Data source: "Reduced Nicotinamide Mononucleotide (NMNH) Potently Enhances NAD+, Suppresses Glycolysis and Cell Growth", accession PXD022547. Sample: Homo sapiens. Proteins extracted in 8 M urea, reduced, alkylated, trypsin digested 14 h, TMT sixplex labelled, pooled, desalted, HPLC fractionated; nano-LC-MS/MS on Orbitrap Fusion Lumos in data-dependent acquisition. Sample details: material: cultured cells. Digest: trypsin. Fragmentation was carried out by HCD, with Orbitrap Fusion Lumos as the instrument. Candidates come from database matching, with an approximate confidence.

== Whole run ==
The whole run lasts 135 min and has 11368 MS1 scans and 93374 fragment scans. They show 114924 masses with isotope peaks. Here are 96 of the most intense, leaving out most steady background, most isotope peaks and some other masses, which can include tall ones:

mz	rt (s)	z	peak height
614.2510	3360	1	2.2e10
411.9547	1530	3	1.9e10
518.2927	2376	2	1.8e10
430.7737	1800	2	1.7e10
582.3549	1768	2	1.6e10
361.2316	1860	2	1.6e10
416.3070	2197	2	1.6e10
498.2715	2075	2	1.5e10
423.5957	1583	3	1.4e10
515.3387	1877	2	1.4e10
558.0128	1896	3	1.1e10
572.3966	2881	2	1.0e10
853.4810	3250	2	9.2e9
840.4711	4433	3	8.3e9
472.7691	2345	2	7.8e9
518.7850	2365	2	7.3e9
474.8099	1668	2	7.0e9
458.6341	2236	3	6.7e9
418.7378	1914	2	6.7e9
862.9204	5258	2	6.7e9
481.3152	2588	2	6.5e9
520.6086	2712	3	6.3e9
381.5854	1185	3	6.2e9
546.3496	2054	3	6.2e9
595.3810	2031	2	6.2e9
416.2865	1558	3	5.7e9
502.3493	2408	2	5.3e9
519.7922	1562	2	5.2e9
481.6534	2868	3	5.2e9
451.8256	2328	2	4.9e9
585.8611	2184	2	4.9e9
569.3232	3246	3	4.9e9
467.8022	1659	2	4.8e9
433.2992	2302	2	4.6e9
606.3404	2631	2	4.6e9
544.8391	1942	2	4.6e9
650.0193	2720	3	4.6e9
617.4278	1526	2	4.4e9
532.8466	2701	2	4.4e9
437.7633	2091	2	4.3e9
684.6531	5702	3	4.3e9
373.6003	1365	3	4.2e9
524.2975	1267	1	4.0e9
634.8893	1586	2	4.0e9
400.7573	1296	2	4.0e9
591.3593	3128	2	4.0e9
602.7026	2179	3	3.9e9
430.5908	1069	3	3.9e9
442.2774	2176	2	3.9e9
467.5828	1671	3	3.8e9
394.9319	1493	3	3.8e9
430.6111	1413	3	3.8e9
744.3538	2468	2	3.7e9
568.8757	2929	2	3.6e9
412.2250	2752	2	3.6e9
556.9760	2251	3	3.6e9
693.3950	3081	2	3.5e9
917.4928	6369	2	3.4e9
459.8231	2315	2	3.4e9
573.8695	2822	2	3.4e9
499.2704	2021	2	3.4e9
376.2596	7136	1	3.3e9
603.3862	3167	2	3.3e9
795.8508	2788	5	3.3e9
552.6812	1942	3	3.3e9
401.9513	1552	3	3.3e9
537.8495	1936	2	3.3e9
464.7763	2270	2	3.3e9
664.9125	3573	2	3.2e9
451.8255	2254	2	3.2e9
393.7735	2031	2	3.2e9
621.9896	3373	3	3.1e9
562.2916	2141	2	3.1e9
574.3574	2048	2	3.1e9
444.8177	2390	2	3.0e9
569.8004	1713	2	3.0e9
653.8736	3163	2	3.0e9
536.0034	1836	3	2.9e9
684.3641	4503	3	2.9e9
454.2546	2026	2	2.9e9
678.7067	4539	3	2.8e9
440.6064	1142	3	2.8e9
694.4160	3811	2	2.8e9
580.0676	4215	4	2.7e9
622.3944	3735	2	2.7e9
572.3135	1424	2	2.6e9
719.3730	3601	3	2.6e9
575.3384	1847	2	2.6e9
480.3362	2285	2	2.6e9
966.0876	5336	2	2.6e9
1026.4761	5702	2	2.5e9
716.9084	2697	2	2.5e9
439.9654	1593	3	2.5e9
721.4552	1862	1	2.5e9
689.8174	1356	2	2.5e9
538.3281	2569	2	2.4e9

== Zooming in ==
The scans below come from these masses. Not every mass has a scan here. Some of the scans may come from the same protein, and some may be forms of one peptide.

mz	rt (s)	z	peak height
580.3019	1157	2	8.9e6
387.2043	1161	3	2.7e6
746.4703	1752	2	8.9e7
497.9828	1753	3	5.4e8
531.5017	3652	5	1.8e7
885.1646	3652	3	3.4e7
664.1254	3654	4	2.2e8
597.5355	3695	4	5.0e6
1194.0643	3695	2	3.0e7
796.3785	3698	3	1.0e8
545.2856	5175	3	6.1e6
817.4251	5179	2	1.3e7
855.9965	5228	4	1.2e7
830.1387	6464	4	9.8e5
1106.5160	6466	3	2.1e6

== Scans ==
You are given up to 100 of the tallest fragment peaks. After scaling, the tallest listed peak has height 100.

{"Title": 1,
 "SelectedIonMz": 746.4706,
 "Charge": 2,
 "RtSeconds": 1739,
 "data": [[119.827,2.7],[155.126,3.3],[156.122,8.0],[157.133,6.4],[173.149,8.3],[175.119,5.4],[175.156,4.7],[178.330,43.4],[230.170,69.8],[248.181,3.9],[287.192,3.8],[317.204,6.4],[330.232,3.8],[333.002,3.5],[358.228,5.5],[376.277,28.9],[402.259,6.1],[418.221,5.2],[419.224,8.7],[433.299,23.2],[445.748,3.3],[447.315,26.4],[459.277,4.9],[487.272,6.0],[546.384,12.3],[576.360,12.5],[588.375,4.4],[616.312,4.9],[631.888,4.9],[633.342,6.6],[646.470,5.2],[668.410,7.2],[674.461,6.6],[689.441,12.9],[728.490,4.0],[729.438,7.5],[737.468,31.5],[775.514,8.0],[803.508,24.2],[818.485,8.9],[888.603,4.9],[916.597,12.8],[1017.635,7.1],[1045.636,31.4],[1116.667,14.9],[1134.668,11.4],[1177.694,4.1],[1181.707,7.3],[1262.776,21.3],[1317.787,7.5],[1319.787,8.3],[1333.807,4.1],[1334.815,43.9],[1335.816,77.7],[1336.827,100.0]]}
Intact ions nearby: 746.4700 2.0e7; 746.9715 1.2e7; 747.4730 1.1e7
Top hit: (+229.16)-SK(+229.16)EIEAK(+229.16) - 85%; or (+229.16)-SK(+229.16)ELEAK(+229.16) - 10%
Protein: Heat shock 70 kDa protein 4 (HSPA4, P34932) (or a close relative)
Peak annotations, taking the likeliest candidate:
- 230.17: tag ion
- 317.20: b1
- 376.28: y1
- 447.32: y2
- 576.36: y3
- 588.38: y6++
- 646.47: a2
- 674.46: b2
- 689.44: y4
- 729.44: internal K(+229.16)EIE
- 737.47: parent-H2O++
- 775.51: a3
- 803.51: b3
- 818.49: y5
- 916.60: b4
- 1017.64: a5
- 1045.64: b5
- 1116.67: b6

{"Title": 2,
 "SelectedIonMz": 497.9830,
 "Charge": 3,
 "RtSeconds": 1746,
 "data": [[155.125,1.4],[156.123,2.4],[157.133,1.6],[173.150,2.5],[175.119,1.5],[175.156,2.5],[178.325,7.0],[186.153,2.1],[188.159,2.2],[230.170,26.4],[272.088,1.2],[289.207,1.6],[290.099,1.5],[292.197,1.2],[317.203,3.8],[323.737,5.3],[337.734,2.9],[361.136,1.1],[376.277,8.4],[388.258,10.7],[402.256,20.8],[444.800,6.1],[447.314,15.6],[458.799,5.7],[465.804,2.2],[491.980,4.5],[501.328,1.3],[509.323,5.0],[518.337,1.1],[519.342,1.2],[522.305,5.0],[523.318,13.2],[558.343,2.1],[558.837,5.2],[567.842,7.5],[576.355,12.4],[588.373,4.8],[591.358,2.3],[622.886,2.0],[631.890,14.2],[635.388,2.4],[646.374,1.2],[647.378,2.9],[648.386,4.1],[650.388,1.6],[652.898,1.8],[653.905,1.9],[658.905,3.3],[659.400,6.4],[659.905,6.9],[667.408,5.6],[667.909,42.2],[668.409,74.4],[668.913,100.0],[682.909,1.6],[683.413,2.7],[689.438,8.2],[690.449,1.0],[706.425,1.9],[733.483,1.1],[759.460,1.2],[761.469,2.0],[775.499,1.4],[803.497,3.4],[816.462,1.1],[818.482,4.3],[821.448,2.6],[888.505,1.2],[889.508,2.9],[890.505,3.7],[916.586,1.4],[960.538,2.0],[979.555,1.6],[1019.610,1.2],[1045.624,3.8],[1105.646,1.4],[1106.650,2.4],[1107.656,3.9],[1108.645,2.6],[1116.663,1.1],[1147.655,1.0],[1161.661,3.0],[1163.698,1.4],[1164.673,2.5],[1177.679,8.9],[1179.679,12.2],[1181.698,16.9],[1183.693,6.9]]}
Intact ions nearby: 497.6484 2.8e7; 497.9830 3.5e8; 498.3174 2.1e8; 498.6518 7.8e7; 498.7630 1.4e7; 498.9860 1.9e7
The same neutral mass as scan 1, at another charge and at about the same time. Recurring here: scan 1's b5, b6, y1, y2, y3, y4, y5 and y6++.
Top hit: (+229.16)-SK(+229.16)EIEAK(+229.16) - 85%; or (+229.16)-SK(+229.16)ELEAK(+229.16) - 10%
Protein: Heat shock 70 kDa protein 4 (HSPA4, P34932) (or a close relative)
Peak annotations, taking the likeliest candidate:
- 230.17: tag ion
- 289.21: a1
- 317.20: b1
- 337.73: b2++
- 376.28: y1
- 402.26: b3++
- 447.31: y2
- 458.80: b4++
- 491.98: parent-H2O+++
- 523.32: b5++
- 558.34: y3-H2O
- 558.84: b6++
- 576.36: y3
- 588.37: y6++
- 689.44: y4
- 803.50: b3
- 818.48: y5
- 916.59: b4
- 1045.62: b5
- 1116.66: b6

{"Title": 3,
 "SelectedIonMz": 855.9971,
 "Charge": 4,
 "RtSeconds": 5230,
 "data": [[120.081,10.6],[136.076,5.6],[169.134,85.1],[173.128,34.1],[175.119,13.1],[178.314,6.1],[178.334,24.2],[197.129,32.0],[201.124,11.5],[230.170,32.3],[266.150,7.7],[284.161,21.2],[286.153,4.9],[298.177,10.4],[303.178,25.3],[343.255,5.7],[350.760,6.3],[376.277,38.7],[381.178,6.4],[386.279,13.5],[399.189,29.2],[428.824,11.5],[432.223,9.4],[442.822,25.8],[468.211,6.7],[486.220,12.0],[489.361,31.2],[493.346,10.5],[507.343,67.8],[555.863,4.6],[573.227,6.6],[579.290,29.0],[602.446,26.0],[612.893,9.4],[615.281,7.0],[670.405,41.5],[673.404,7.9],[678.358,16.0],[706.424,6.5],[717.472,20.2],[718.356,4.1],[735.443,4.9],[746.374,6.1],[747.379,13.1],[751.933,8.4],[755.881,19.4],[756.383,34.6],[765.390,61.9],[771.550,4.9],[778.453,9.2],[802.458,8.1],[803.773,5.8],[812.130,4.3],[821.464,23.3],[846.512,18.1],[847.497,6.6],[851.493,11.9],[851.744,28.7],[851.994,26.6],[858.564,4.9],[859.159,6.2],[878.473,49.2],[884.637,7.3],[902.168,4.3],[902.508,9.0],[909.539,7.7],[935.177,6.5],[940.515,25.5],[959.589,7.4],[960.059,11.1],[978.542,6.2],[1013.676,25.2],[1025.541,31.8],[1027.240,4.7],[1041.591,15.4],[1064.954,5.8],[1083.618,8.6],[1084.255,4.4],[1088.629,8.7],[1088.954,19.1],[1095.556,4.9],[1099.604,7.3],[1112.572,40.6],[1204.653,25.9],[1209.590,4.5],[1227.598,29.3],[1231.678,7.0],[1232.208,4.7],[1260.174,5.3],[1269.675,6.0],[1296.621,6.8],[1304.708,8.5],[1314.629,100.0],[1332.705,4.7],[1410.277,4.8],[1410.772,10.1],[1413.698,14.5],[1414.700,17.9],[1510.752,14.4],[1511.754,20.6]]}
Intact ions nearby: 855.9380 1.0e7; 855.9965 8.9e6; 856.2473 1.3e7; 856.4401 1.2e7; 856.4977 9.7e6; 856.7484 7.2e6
Top hit: (+229.16)-LK(+229.16)AIEPNDYTGK(+229.16)VSEEIEDIIK(+229.16) - 99%
Protein: Gamma-glutamylcyclotransferase (GGCT, O75223)
Peak annotations:
- 136.08: imm(Y)
- 230.17: tag ion
- 343.26: b1
- 350.76: b2++
- 376.28: y1
- 386.28: b3++
- 442.82: b4++
- 489.36: y2
- 507.34: b5++
- 555.86: b6++
- 602.45: y3
- 612.89: b7++
- 670.41: b8++
- 673.40: b12+++
- 706.42: b13+++
- 717.47: y4
- 735.44: b14+++
- 751.93: b9++
- 771.55: b3
- 778.45: b15+++
- 802.46: b10++
- 821.46: b16+++
- 846.51: y5
- 851.49: parent-H2O++++
- 851.74: parent-NH3++++
- 851.99: parent-NH3++++ isotope
- 859.16: b17+++
- 884.64: b4
- 902.17: b18+++
- 902.51: b18+++ isotope
- 909.54: y12++
- 940.52: b19+++
- 959.59: y6
- 960.06: y13++
- 1013.68: b5
- 1041.59: y14++
- 1204.65: y17++
- 1260.17: y18-H2O++
- 1304.71: y9
- 1410.28: b19++
- 1410.77: b19++ isotope

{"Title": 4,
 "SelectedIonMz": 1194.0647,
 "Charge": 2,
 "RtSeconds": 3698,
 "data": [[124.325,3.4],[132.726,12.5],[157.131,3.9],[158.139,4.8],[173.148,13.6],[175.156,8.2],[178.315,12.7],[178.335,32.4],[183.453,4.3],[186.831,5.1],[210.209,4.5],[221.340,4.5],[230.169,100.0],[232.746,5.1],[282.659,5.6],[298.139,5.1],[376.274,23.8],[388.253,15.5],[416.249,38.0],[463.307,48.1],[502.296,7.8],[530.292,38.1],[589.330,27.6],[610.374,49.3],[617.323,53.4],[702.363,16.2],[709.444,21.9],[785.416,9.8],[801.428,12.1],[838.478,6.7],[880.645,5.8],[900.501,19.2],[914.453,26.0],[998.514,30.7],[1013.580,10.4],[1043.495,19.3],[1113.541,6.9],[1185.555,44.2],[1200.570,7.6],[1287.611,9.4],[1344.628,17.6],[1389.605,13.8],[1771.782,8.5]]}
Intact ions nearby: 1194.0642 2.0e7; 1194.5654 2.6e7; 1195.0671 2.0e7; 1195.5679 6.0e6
Top hit: (+229.16)-WNSPAEEGSSDC(+57.02)EVFSK(+229.16) - 99%
Protein: Heat shock 70 kDa protein 4 (HSPA4, P34932)
Peak annotations:
- 230.17: tag ion
- 298.14: internal PAE
- 376.27: y1
- 388.25: a1
- 416.25: b1
- 463.31: y2
- 502.30: a2
- 530.29: b2
- 589.33: a3
- 610.37: y3
- 617.32: b3
- 709.44: y4
- 785.42: b5
- 838.48: y5
- 914.45: b6
- 998.51: y6
- 1043.50: b7
- 1113.54: y7
- 1185.56: parent-NH3++
- 1200.57: y8
- 1287.61: y9
- 1344.63: y10
- 1389.61: b11

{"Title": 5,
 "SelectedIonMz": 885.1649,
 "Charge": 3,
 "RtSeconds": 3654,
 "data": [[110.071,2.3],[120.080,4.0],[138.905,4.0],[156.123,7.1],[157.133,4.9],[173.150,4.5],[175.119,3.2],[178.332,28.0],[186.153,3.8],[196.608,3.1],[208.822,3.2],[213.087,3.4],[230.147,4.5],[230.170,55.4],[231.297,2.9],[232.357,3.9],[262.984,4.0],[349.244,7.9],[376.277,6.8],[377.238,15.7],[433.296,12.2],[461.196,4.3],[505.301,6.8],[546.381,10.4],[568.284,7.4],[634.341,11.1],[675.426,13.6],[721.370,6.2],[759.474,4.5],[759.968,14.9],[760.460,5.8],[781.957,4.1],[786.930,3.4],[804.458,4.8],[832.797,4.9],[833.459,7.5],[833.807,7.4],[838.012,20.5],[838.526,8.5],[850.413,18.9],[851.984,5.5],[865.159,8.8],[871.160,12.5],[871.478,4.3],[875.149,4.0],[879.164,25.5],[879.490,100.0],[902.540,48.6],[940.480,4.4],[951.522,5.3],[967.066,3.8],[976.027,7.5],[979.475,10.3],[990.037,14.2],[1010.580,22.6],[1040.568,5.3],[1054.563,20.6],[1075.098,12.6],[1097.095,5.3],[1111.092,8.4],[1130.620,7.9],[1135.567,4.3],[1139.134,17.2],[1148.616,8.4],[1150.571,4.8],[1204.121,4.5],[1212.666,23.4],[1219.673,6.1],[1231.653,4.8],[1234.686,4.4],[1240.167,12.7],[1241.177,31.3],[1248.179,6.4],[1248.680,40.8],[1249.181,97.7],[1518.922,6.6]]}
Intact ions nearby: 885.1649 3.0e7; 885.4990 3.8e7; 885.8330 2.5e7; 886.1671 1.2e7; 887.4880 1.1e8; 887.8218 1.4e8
Top hit: (+229.16)-FQESEERPK(+229.16)LFEELGK(+229.16) - 99%
Protein: Heat shock 70 kDa protein 4 (HSPA4, P34932)
Peak annotations:
- 120.08: imm(F)
- 230.17: tag ion
- 349.24: a1
- 376.28: y1
- 377.24: b1
- 433.30: y2
- 505.30: b2
- 546.38: y3
- 568.28: b7++
- 634.34: b3
- 675.43: y4
- 721.37: b4
- 759.97: y9++
- 786.93: b9-NH3++
- 804.46: y5
- 838.01: y10++
- 850.41: b5
- 851.98: b10++
- 879.16: parent-H2O+++
- 879.49: parent-NH3+++
- 902.54: y11++
- 951.52: y6
- 967.07: y12++
- 979.48: b6
- 990.04: b12++
- 1010.58: y13++
- 1054.56: b13++
- 1075.10: y14++
- 1111.09: b14++
- 1130.62: b15-H2O++
- 1135.57: b7
- 1139.13: y15++
- 1518.92: y9

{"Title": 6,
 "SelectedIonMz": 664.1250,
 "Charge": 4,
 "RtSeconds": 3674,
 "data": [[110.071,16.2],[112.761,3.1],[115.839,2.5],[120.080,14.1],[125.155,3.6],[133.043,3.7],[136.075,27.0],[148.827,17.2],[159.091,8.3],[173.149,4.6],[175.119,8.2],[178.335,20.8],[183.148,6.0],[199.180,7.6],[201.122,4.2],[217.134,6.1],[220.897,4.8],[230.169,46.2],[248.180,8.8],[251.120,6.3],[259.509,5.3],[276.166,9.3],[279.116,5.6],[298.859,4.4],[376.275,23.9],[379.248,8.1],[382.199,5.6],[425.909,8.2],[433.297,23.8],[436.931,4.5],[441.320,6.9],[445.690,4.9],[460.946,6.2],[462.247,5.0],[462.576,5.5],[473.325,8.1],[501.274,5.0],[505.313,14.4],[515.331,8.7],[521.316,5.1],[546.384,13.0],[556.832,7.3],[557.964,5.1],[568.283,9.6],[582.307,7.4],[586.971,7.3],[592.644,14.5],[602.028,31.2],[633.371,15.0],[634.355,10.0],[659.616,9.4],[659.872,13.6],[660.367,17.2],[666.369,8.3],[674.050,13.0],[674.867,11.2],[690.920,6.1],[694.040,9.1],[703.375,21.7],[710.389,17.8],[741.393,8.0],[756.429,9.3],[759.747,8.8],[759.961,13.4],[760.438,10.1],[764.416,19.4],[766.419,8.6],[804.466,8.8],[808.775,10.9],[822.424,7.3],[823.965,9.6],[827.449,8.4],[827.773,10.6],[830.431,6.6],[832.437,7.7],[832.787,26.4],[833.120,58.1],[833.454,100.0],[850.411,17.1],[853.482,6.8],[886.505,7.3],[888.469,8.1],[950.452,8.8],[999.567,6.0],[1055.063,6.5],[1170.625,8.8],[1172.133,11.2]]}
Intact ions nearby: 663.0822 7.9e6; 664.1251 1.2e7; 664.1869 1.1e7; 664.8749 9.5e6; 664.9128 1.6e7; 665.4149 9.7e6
The same neutral mass as scan 5, at another charge and at about the same time. The peaks in common include scan 5's b5, b7++, y1, y2, y3, y5 and y9++.
Top hit: (+229.16)-FQESEERPK(+229.16)LFEELGK(+229.16) - 99%
Protein: Heat shock 70 kDa protein 4 (HSPA4, P34932)
Peak annotations:
- 120.08: imm(F)
- 230.17: tag ion
- 376.28: y1
- 433.30: y2
- 546.38: y3
- 568.28: b7++
- 602.03: y11+++
- 659.62: parent-H2O++++
- 659.87: parent-NH3++++
- 660.37: b12+++
- 674.05: y13+++
- 703.38: b13+++
- 759.75: y15+++
- 759.96: y9++
- 804.47: y5
- 822.42: a5
- 850.41: b5

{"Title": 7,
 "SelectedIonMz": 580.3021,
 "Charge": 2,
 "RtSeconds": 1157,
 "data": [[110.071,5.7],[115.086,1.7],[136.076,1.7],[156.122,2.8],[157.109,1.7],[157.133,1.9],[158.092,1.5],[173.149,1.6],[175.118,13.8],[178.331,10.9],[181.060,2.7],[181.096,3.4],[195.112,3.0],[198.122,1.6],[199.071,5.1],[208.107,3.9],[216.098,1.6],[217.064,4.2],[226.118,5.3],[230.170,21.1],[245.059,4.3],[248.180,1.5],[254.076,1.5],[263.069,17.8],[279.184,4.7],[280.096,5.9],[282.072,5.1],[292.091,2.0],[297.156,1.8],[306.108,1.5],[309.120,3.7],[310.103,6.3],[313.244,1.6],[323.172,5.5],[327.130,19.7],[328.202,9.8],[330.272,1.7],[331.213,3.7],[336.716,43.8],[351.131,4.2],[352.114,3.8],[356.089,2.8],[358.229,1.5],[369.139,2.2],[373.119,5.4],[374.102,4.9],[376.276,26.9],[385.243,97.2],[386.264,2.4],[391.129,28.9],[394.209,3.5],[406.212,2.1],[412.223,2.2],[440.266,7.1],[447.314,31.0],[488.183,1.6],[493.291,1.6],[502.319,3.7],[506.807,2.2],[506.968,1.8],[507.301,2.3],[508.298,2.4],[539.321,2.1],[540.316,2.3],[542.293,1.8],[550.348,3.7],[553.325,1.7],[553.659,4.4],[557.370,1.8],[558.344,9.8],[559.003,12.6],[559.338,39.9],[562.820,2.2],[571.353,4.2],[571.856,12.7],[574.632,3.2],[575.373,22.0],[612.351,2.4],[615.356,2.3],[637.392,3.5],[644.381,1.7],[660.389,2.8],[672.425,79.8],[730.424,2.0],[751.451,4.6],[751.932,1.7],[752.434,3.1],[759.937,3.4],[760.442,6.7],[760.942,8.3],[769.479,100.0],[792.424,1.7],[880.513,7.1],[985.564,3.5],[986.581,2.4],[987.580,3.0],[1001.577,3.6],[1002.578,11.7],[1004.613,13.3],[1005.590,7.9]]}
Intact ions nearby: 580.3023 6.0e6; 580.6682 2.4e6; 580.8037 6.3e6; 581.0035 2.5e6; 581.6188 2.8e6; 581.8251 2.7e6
Top hit: M(+15.99)DQPPQAK(+229.16) - 99%
Protein: Heat shock 70 kDa protein 4 (HSPA4, P34932)
Peak annotations:
- 195.11: internal PP
- 198.12: internal QP-CO
- 199.07: b2-CH4SO
- 226.12: internal QP
- 230.17: tag ion
- 245.06: b2-H2O
- 263.07: b2
- 297.16: internal PQA
- 323.17: internal QPP
- 327.13: b3-CH4SO
- 328.20: y4-NH3++
- 336.72: y4++
- 373.12: b3-H2O
- 374.10: b3-NH3
- 376.28: y1
- 385.24: y5++
- 391.13: b3
- 394.21: internal PPQA
- 447.31: y2
- 488.18: b4
- 558.34: y3-NH3
- 575.37: y3
- 672.43: y4
- 769.48: y5
- 880.51: y6-NH3

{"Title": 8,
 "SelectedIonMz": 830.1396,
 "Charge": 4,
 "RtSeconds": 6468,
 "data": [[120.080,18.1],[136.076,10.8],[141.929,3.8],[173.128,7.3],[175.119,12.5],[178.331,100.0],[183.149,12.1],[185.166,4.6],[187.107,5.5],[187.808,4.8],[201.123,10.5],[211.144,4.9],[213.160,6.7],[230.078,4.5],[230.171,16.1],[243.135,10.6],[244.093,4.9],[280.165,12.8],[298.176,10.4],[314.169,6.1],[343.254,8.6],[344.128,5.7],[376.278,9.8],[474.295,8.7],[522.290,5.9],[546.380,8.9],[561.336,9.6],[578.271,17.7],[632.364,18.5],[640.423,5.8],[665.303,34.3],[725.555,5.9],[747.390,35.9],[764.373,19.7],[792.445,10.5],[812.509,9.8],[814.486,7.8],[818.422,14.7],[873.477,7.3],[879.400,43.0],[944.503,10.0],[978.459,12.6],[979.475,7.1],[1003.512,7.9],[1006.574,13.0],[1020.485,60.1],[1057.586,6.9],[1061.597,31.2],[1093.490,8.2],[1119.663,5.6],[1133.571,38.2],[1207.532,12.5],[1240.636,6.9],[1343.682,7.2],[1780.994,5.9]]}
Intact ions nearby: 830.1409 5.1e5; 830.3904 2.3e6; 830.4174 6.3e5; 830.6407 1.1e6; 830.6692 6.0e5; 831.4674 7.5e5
Top hit: (+229.16)-LMSAN(+0.98)ASDLPLSIEC(+57.02)FMNDVDVSGTMNR - 99%
Protein: Heat shock 70 kDa protein 4 (HSPA4, P34932)
Peak annotations:
- 120.08: imm(F)
- 173.13: internal LS-CO
- 175.12: y1
- 183.15: internal LP-CO
- 187.11: internal VS
- 201.12: internal LS
- 211.14: internal LP
- 230.08: internal ND
- 230.17: tag ion
- 243.14: internal IE
- 280.17: internal PLS-H2O
- 298.18: internal PLS
- 314.17: internal VDV
- 343.25: b1
- 474.30: b2
- 561.34: b3
- 578.27: y5
- 632.36: b4
- 665.30: y6
- 747.39: b5
- 764.37: y7
- 818.42: b6
- 879.40: y8
- 978.46: y9
- 1020.49: b8
- 1093.49: y10
- 1133.57: b9
- 1207.53: y11

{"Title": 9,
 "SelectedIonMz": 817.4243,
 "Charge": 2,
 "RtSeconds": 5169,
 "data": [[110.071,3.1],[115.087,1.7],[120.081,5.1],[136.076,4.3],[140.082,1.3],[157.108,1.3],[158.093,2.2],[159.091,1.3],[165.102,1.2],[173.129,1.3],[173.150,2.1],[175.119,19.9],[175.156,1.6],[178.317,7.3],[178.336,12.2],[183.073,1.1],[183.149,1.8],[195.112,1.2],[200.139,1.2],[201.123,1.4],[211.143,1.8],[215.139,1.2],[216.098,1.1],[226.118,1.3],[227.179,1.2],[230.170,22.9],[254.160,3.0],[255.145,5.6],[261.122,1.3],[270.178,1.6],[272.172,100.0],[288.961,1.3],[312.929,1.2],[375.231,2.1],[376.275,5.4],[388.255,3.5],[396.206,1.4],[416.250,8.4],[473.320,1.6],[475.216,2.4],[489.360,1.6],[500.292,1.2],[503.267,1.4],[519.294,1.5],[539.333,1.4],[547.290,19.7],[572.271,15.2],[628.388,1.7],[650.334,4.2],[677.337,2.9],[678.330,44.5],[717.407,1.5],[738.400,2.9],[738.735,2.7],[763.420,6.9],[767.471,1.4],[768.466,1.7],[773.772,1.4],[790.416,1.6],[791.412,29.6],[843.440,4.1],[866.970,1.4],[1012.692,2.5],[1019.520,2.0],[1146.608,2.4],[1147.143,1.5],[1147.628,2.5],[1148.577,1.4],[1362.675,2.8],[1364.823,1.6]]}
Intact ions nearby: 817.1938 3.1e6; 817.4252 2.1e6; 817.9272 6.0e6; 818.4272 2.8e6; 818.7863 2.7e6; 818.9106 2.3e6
Top hit: (+229.16)-WMMIPPYVDPR - 99%
Protein: Protein PRRC2A (PRRC2A, P48634)
Peak annotations:
- 136.08: imm(Y)
- 157.11: y1-H2O
- 158.09: y1-NH3
- 159.09: imm(W)
- 175.12: y1
- 183.15: internal IP-CO
- 195.11: internal PP
- 211.14: internal IP
- 230.17: tag ion
- 254.16: y2-H2O
- 255.15: y2-NH3
- 261.12: internal PY
- 272.17: y2
- 388.26: a1
- 416.25: b1
- 475.22: internal PYVD
- 519.29: a2
- 547.29: b2
- 572.27: internal PPYVD
- 650.33: a3
- 678.33: b3
- 763.42: a4
- 791.41: b4
- 843.44: y7
- 1148.58: b7
- 1362.68: b9

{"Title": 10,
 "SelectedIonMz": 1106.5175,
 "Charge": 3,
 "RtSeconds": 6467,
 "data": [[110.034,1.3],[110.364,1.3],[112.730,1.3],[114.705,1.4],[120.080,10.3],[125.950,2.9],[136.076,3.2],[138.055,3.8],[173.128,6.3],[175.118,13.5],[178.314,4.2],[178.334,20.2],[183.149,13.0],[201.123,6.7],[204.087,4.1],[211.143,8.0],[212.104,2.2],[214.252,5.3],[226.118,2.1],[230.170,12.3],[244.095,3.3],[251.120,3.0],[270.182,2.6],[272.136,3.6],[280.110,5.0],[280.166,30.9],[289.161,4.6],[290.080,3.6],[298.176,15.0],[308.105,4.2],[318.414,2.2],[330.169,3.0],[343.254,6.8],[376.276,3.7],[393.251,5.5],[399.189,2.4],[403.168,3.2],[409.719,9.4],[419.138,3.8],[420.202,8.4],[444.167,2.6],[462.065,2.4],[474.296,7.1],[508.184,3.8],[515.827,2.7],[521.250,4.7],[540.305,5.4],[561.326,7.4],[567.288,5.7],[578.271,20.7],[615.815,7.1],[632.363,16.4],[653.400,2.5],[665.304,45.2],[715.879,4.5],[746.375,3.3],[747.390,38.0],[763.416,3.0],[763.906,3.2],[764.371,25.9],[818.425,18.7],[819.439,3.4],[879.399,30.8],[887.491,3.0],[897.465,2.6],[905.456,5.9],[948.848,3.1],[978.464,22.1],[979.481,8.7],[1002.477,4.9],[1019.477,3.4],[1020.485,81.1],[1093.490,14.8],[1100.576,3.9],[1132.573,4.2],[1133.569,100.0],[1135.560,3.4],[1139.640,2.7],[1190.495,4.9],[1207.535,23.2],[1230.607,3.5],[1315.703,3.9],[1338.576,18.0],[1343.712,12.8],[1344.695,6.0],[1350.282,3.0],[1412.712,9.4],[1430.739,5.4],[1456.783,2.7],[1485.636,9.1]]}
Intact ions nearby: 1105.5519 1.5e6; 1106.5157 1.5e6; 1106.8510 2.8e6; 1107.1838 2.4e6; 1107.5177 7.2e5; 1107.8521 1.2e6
The same neutral mass as scan 8, in a different charge state and at about the same time. The peaks in common include that scan's y1, y5, y6, y7, y8, y9, y10 and y11.
Top hit: (+229.16)-LMSAN(+0.98)ASDLPLSIEC(+57.02)FMNDVDVSGTMNR - 99%
Protein: Heat shock 70 kDa protein 4 (HSPA4, P34932)
Peak annotations:
- 120.08: imm(F)
- 173.13: internal LS-CO
- 175.12: y1
- 183.15: internal LP-CO
- 201.12: internal LS
- 211.14: internal LP
- 230.17: tag ion
- 272.14: y2-NH3
- 280.11: internal C(+57.02)F-CO
- 280.17: internal PLS-H2O
- 289.16: y2
- 290.08: internal EC(+57.02)
- 298.18: internal PLS
- 308.11: internal C(+57.02)F
- 343.25: b1
- 420.20: y3
- 474.30: b2
- 508.18: internal FMND
- 521.25: y4
- 540.31: internal PLSIE
- 561.33: b3
- 578.27: y5
- 632.36: b4
- 665.30: y6
- 747.39: b5
- 764.37: y7
- 818.43: b6
- 879.40: y8
- 905.46: b7
- 978.46: y9
- 1002.48: b8-H2O
- 1020.49: b8
- 1093.49: y10
- 1133.57: b9
- 1207.54: y11
- 1315.70: a11
- 1338.58: y12
- 1343.71: b11
- 1430.74: b12
- 1485.64: y13

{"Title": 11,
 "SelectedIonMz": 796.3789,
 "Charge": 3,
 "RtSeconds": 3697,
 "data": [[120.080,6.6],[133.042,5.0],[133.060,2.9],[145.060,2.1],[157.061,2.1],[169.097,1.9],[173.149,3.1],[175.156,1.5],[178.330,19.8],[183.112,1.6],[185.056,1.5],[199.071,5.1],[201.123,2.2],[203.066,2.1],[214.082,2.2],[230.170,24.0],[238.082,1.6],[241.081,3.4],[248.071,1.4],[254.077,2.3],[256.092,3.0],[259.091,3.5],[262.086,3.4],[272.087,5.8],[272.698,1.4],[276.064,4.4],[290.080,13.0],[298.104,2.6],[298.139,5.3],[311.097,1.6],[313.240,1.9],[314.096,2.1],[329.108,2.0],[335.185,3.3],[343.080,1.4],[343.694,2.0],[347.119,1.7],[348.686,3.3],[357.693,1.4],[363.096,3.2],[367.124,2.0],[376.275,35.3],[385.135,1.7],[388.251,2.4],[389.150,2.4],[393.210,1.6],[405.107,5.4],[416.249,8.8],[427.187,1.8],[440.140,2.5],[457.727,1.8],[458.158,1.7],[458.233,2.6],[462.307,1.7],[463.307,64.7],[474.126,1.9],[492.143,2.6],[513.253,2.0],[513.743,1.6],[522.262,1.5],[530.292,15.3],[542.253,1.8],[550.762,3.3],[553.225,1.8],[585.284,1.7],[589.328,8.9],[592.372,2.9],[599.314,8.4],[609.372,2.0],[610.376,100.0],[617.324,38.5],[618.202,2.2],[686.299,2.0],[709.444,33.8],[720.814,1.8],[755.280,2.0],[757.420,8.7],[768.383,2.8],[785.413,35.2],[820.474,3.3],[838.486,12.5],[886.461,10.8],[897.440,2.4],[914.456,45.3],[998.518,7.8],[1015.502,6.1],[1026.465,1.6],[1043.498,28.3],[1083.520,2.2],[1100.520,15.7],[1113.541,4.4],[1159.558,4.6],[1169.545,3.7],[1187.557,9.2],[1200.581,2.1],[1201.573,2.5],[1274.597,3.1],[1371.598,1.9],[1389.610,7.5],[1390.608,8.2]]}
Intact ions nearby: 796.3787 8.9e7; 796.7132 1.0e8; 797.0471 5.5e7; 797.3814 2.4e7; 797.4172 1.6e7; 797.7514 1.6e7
The same neutral mass as scan 4, at another charge and at about the same time. Shared peaks include scan 4's y1, y2, y3, y4, y5, y6, y7 and y8.
Top hit: (+229.16)-WNSPAEEGSSDC(+57.02)EVFSK(+229.16) - 99%
Protein: Heat shock 70 kDa protein 4 (HSPA4, P34932)
Peak annotations:
- 120.08: imm(F)
- 133.04: imm(C(cam))
- 145.06: internal GS
- 169.10: internal PA
- 185.06: internal SD-H2O
- 203.07: internal SD
- 230.17: tag ion
- 241.08: internal EE-H2O
- 248.07: internal DC(+57.02)-CO
- 259.09: internal EE
- 262.09: internal C(+57.02)E-CO
- 276.06: internal DC(+57.02)
- 290.08: internal C(+57.02)E
- 298.14: internal PAE
- 347.12: internal GSSD
- 363.10: internal SDC(+57.02)
- 376.28: y1
- 388.25: a1
- 389.15: internal C(+57.02)EV
- 405.11: internal DC(+57.02)E
- 416.25: b1
- 463.31: y2
- 530.29: b2
- 589.33: a3
- 599.31: b3-H2O
- 610.38: y3
- 617.32: b3
- 709.44: y4
- 757.42: a5
- 768.38: b5-NH3
- 785.41: b5
- 820.47: y5-H2O
- 838.49: y5
- 886.46: a6
- 914.46: b6
- 998.52: y6
- 1015.50: a7
- 1026.47: b7-NH3
- 1043.50: b7
- 1100.52: b8
- 1113.54: y7
- 1159.56: a9
- 1169.55: b9-H2O
- 1187.56: b9
- 1200.58: y8
- 1371.60: b11-H2O
- 1389.61: b11
- 1390.61: b11 isotope

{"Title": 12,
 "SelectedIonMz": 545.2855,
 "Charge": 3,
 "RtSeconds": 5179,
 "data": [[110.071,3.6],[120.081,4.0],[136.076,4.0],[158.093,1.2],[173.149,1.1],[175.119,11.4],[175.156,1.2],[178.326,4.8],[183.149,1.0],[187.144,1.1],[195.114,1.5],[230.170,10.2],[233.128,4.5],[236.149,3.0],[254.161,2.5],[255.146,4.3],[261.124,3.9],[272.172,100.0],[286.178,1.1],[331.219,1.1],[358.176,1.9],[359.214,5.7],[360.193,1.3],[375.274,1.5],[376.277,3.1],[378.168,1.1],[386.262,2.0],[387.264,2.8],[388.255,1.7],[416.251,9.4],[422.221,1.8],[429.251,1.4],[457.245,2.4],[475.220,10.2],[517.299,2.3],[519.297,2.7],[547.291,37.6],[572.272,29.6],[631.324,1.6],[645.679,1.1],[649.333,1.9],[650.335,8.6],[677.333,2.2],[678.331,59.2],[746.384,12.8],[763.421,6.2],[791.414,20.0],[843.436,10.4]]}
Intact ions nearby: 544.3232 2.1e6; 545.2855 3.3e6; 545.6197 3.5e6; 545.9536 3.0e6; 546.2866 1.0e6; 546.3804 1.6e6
The same neutral mass as scan 9, at another charge and at about the same time. Recurring here: scan 9's b1, b2, b3, b4, y1, y2 and y7.
Top hit: (+229.16)-WMMIPPYVDPR - 99%
Protein: Protein PRRC2A (PRRC2A, P48634)
Peak annotations:
- 136.08: imm(Y)
- 158.09: y1-NH3
- 175.12: y1
- 195.11: internal PP
- 230.17: tag ion
- 233.13: internal PY-CO
- 254.16: y2-H2O
- 255.15: y2-NH3
- 261.12: internal PY
- 272.17: y2
- 358.18: internal PPY
- 360.19: internal PYV
- 378.17: internal YVD
- 388.26: a1
- 416.25: b1
- 422.22: y7++
- 457.25: internal PPYV
- 475.22: internal PYVD
- 519.30: a2
- 547.29: b2
- 572.27: internal PPYVD
- 631.32: y5-H2O
- 649.33: y5
- 650.34: a3
- 678.33: b3
- 746.38: y6
- 763.42: a4
- 791.41: b4
- 843.44: y7

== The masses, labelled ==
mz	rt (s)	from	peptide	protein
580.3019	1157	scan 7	M(+15.99)DQPPQAK(+229.16)	HSPA4
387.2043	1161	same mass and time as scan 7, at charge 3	M(+15.99)DQPPQAK(+229.16)	HSPA4
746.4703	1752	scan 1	(+229.16)-SK(+229.16)EIEAK(+229.16)	HSPA4 (or a close relative)
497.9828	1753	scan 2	(+229.16)-SK(+229.16)EIEAK(+229.16)	HSPA4 (or a close relative)
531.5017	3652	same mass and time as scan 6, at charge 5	(+229.16)-FQESEERPK(+229.16)LFEELGK(+229.16)	HSPA4
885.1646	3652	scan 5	(+229.16)-FQESEERPK(+229.16)LFEELGK(+229.16)	HSPA4
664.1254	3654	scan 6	(+229.16)-FQESEERPK(+229.16)LFEELGK(+229.16)	HSPA4
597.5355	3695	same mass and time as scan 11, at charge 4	(+229.16)-WNSPAEEGSSDC(+57.02)EVFSK(+229.16)	HSPA4
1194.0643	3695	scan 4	(+229.16)-WNSPAEEGSSDC(+57.02)EVFSK(+229.16)	HSPA4
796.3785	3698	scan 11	(+229.16)-WNSPAEEGSSDC(+57.02)EVFSK(+229.16)	HSPA4
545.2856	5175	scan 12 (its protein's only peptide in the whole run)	(+229.16)-WMMIPPYVDPR	PRRC2A (rests on one peptide)
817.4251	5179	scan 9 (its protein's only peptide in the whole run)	(+229.16)-WMMIPPYVDPR	PRRC2A (rests on one peptide)
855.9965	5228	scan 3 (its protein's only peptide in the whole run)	(+229.16)-LK(+229.16)AIEPNDYTGK(+229.16)VSEEIEDIIK(+229.16)	GGCT (rests on one peptide)
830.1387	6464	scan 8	(+229.16)-LMSAN(+0.98)ASDLPLSIEC(+57.02)FMNDVDVSGTMNR	HSPA4
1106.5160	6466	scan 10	(+229.16)-LMSAN(+0.98)ASDLPLSIEC(+57.02)FMNDVDVSGTMNR	HSPA4

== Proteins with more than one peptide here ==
- Scans 1, 2, 4, 5, 6, 7, 8, 10 and 11: 5 peptides of Heat shock 70 kDa protein 4 (HSPA4, P34932). These scans cover residues 276-303, 406-422, 561-568, 689-704 and 765-771 of its 840 residues. 1 of the peptides could also come from a close relative.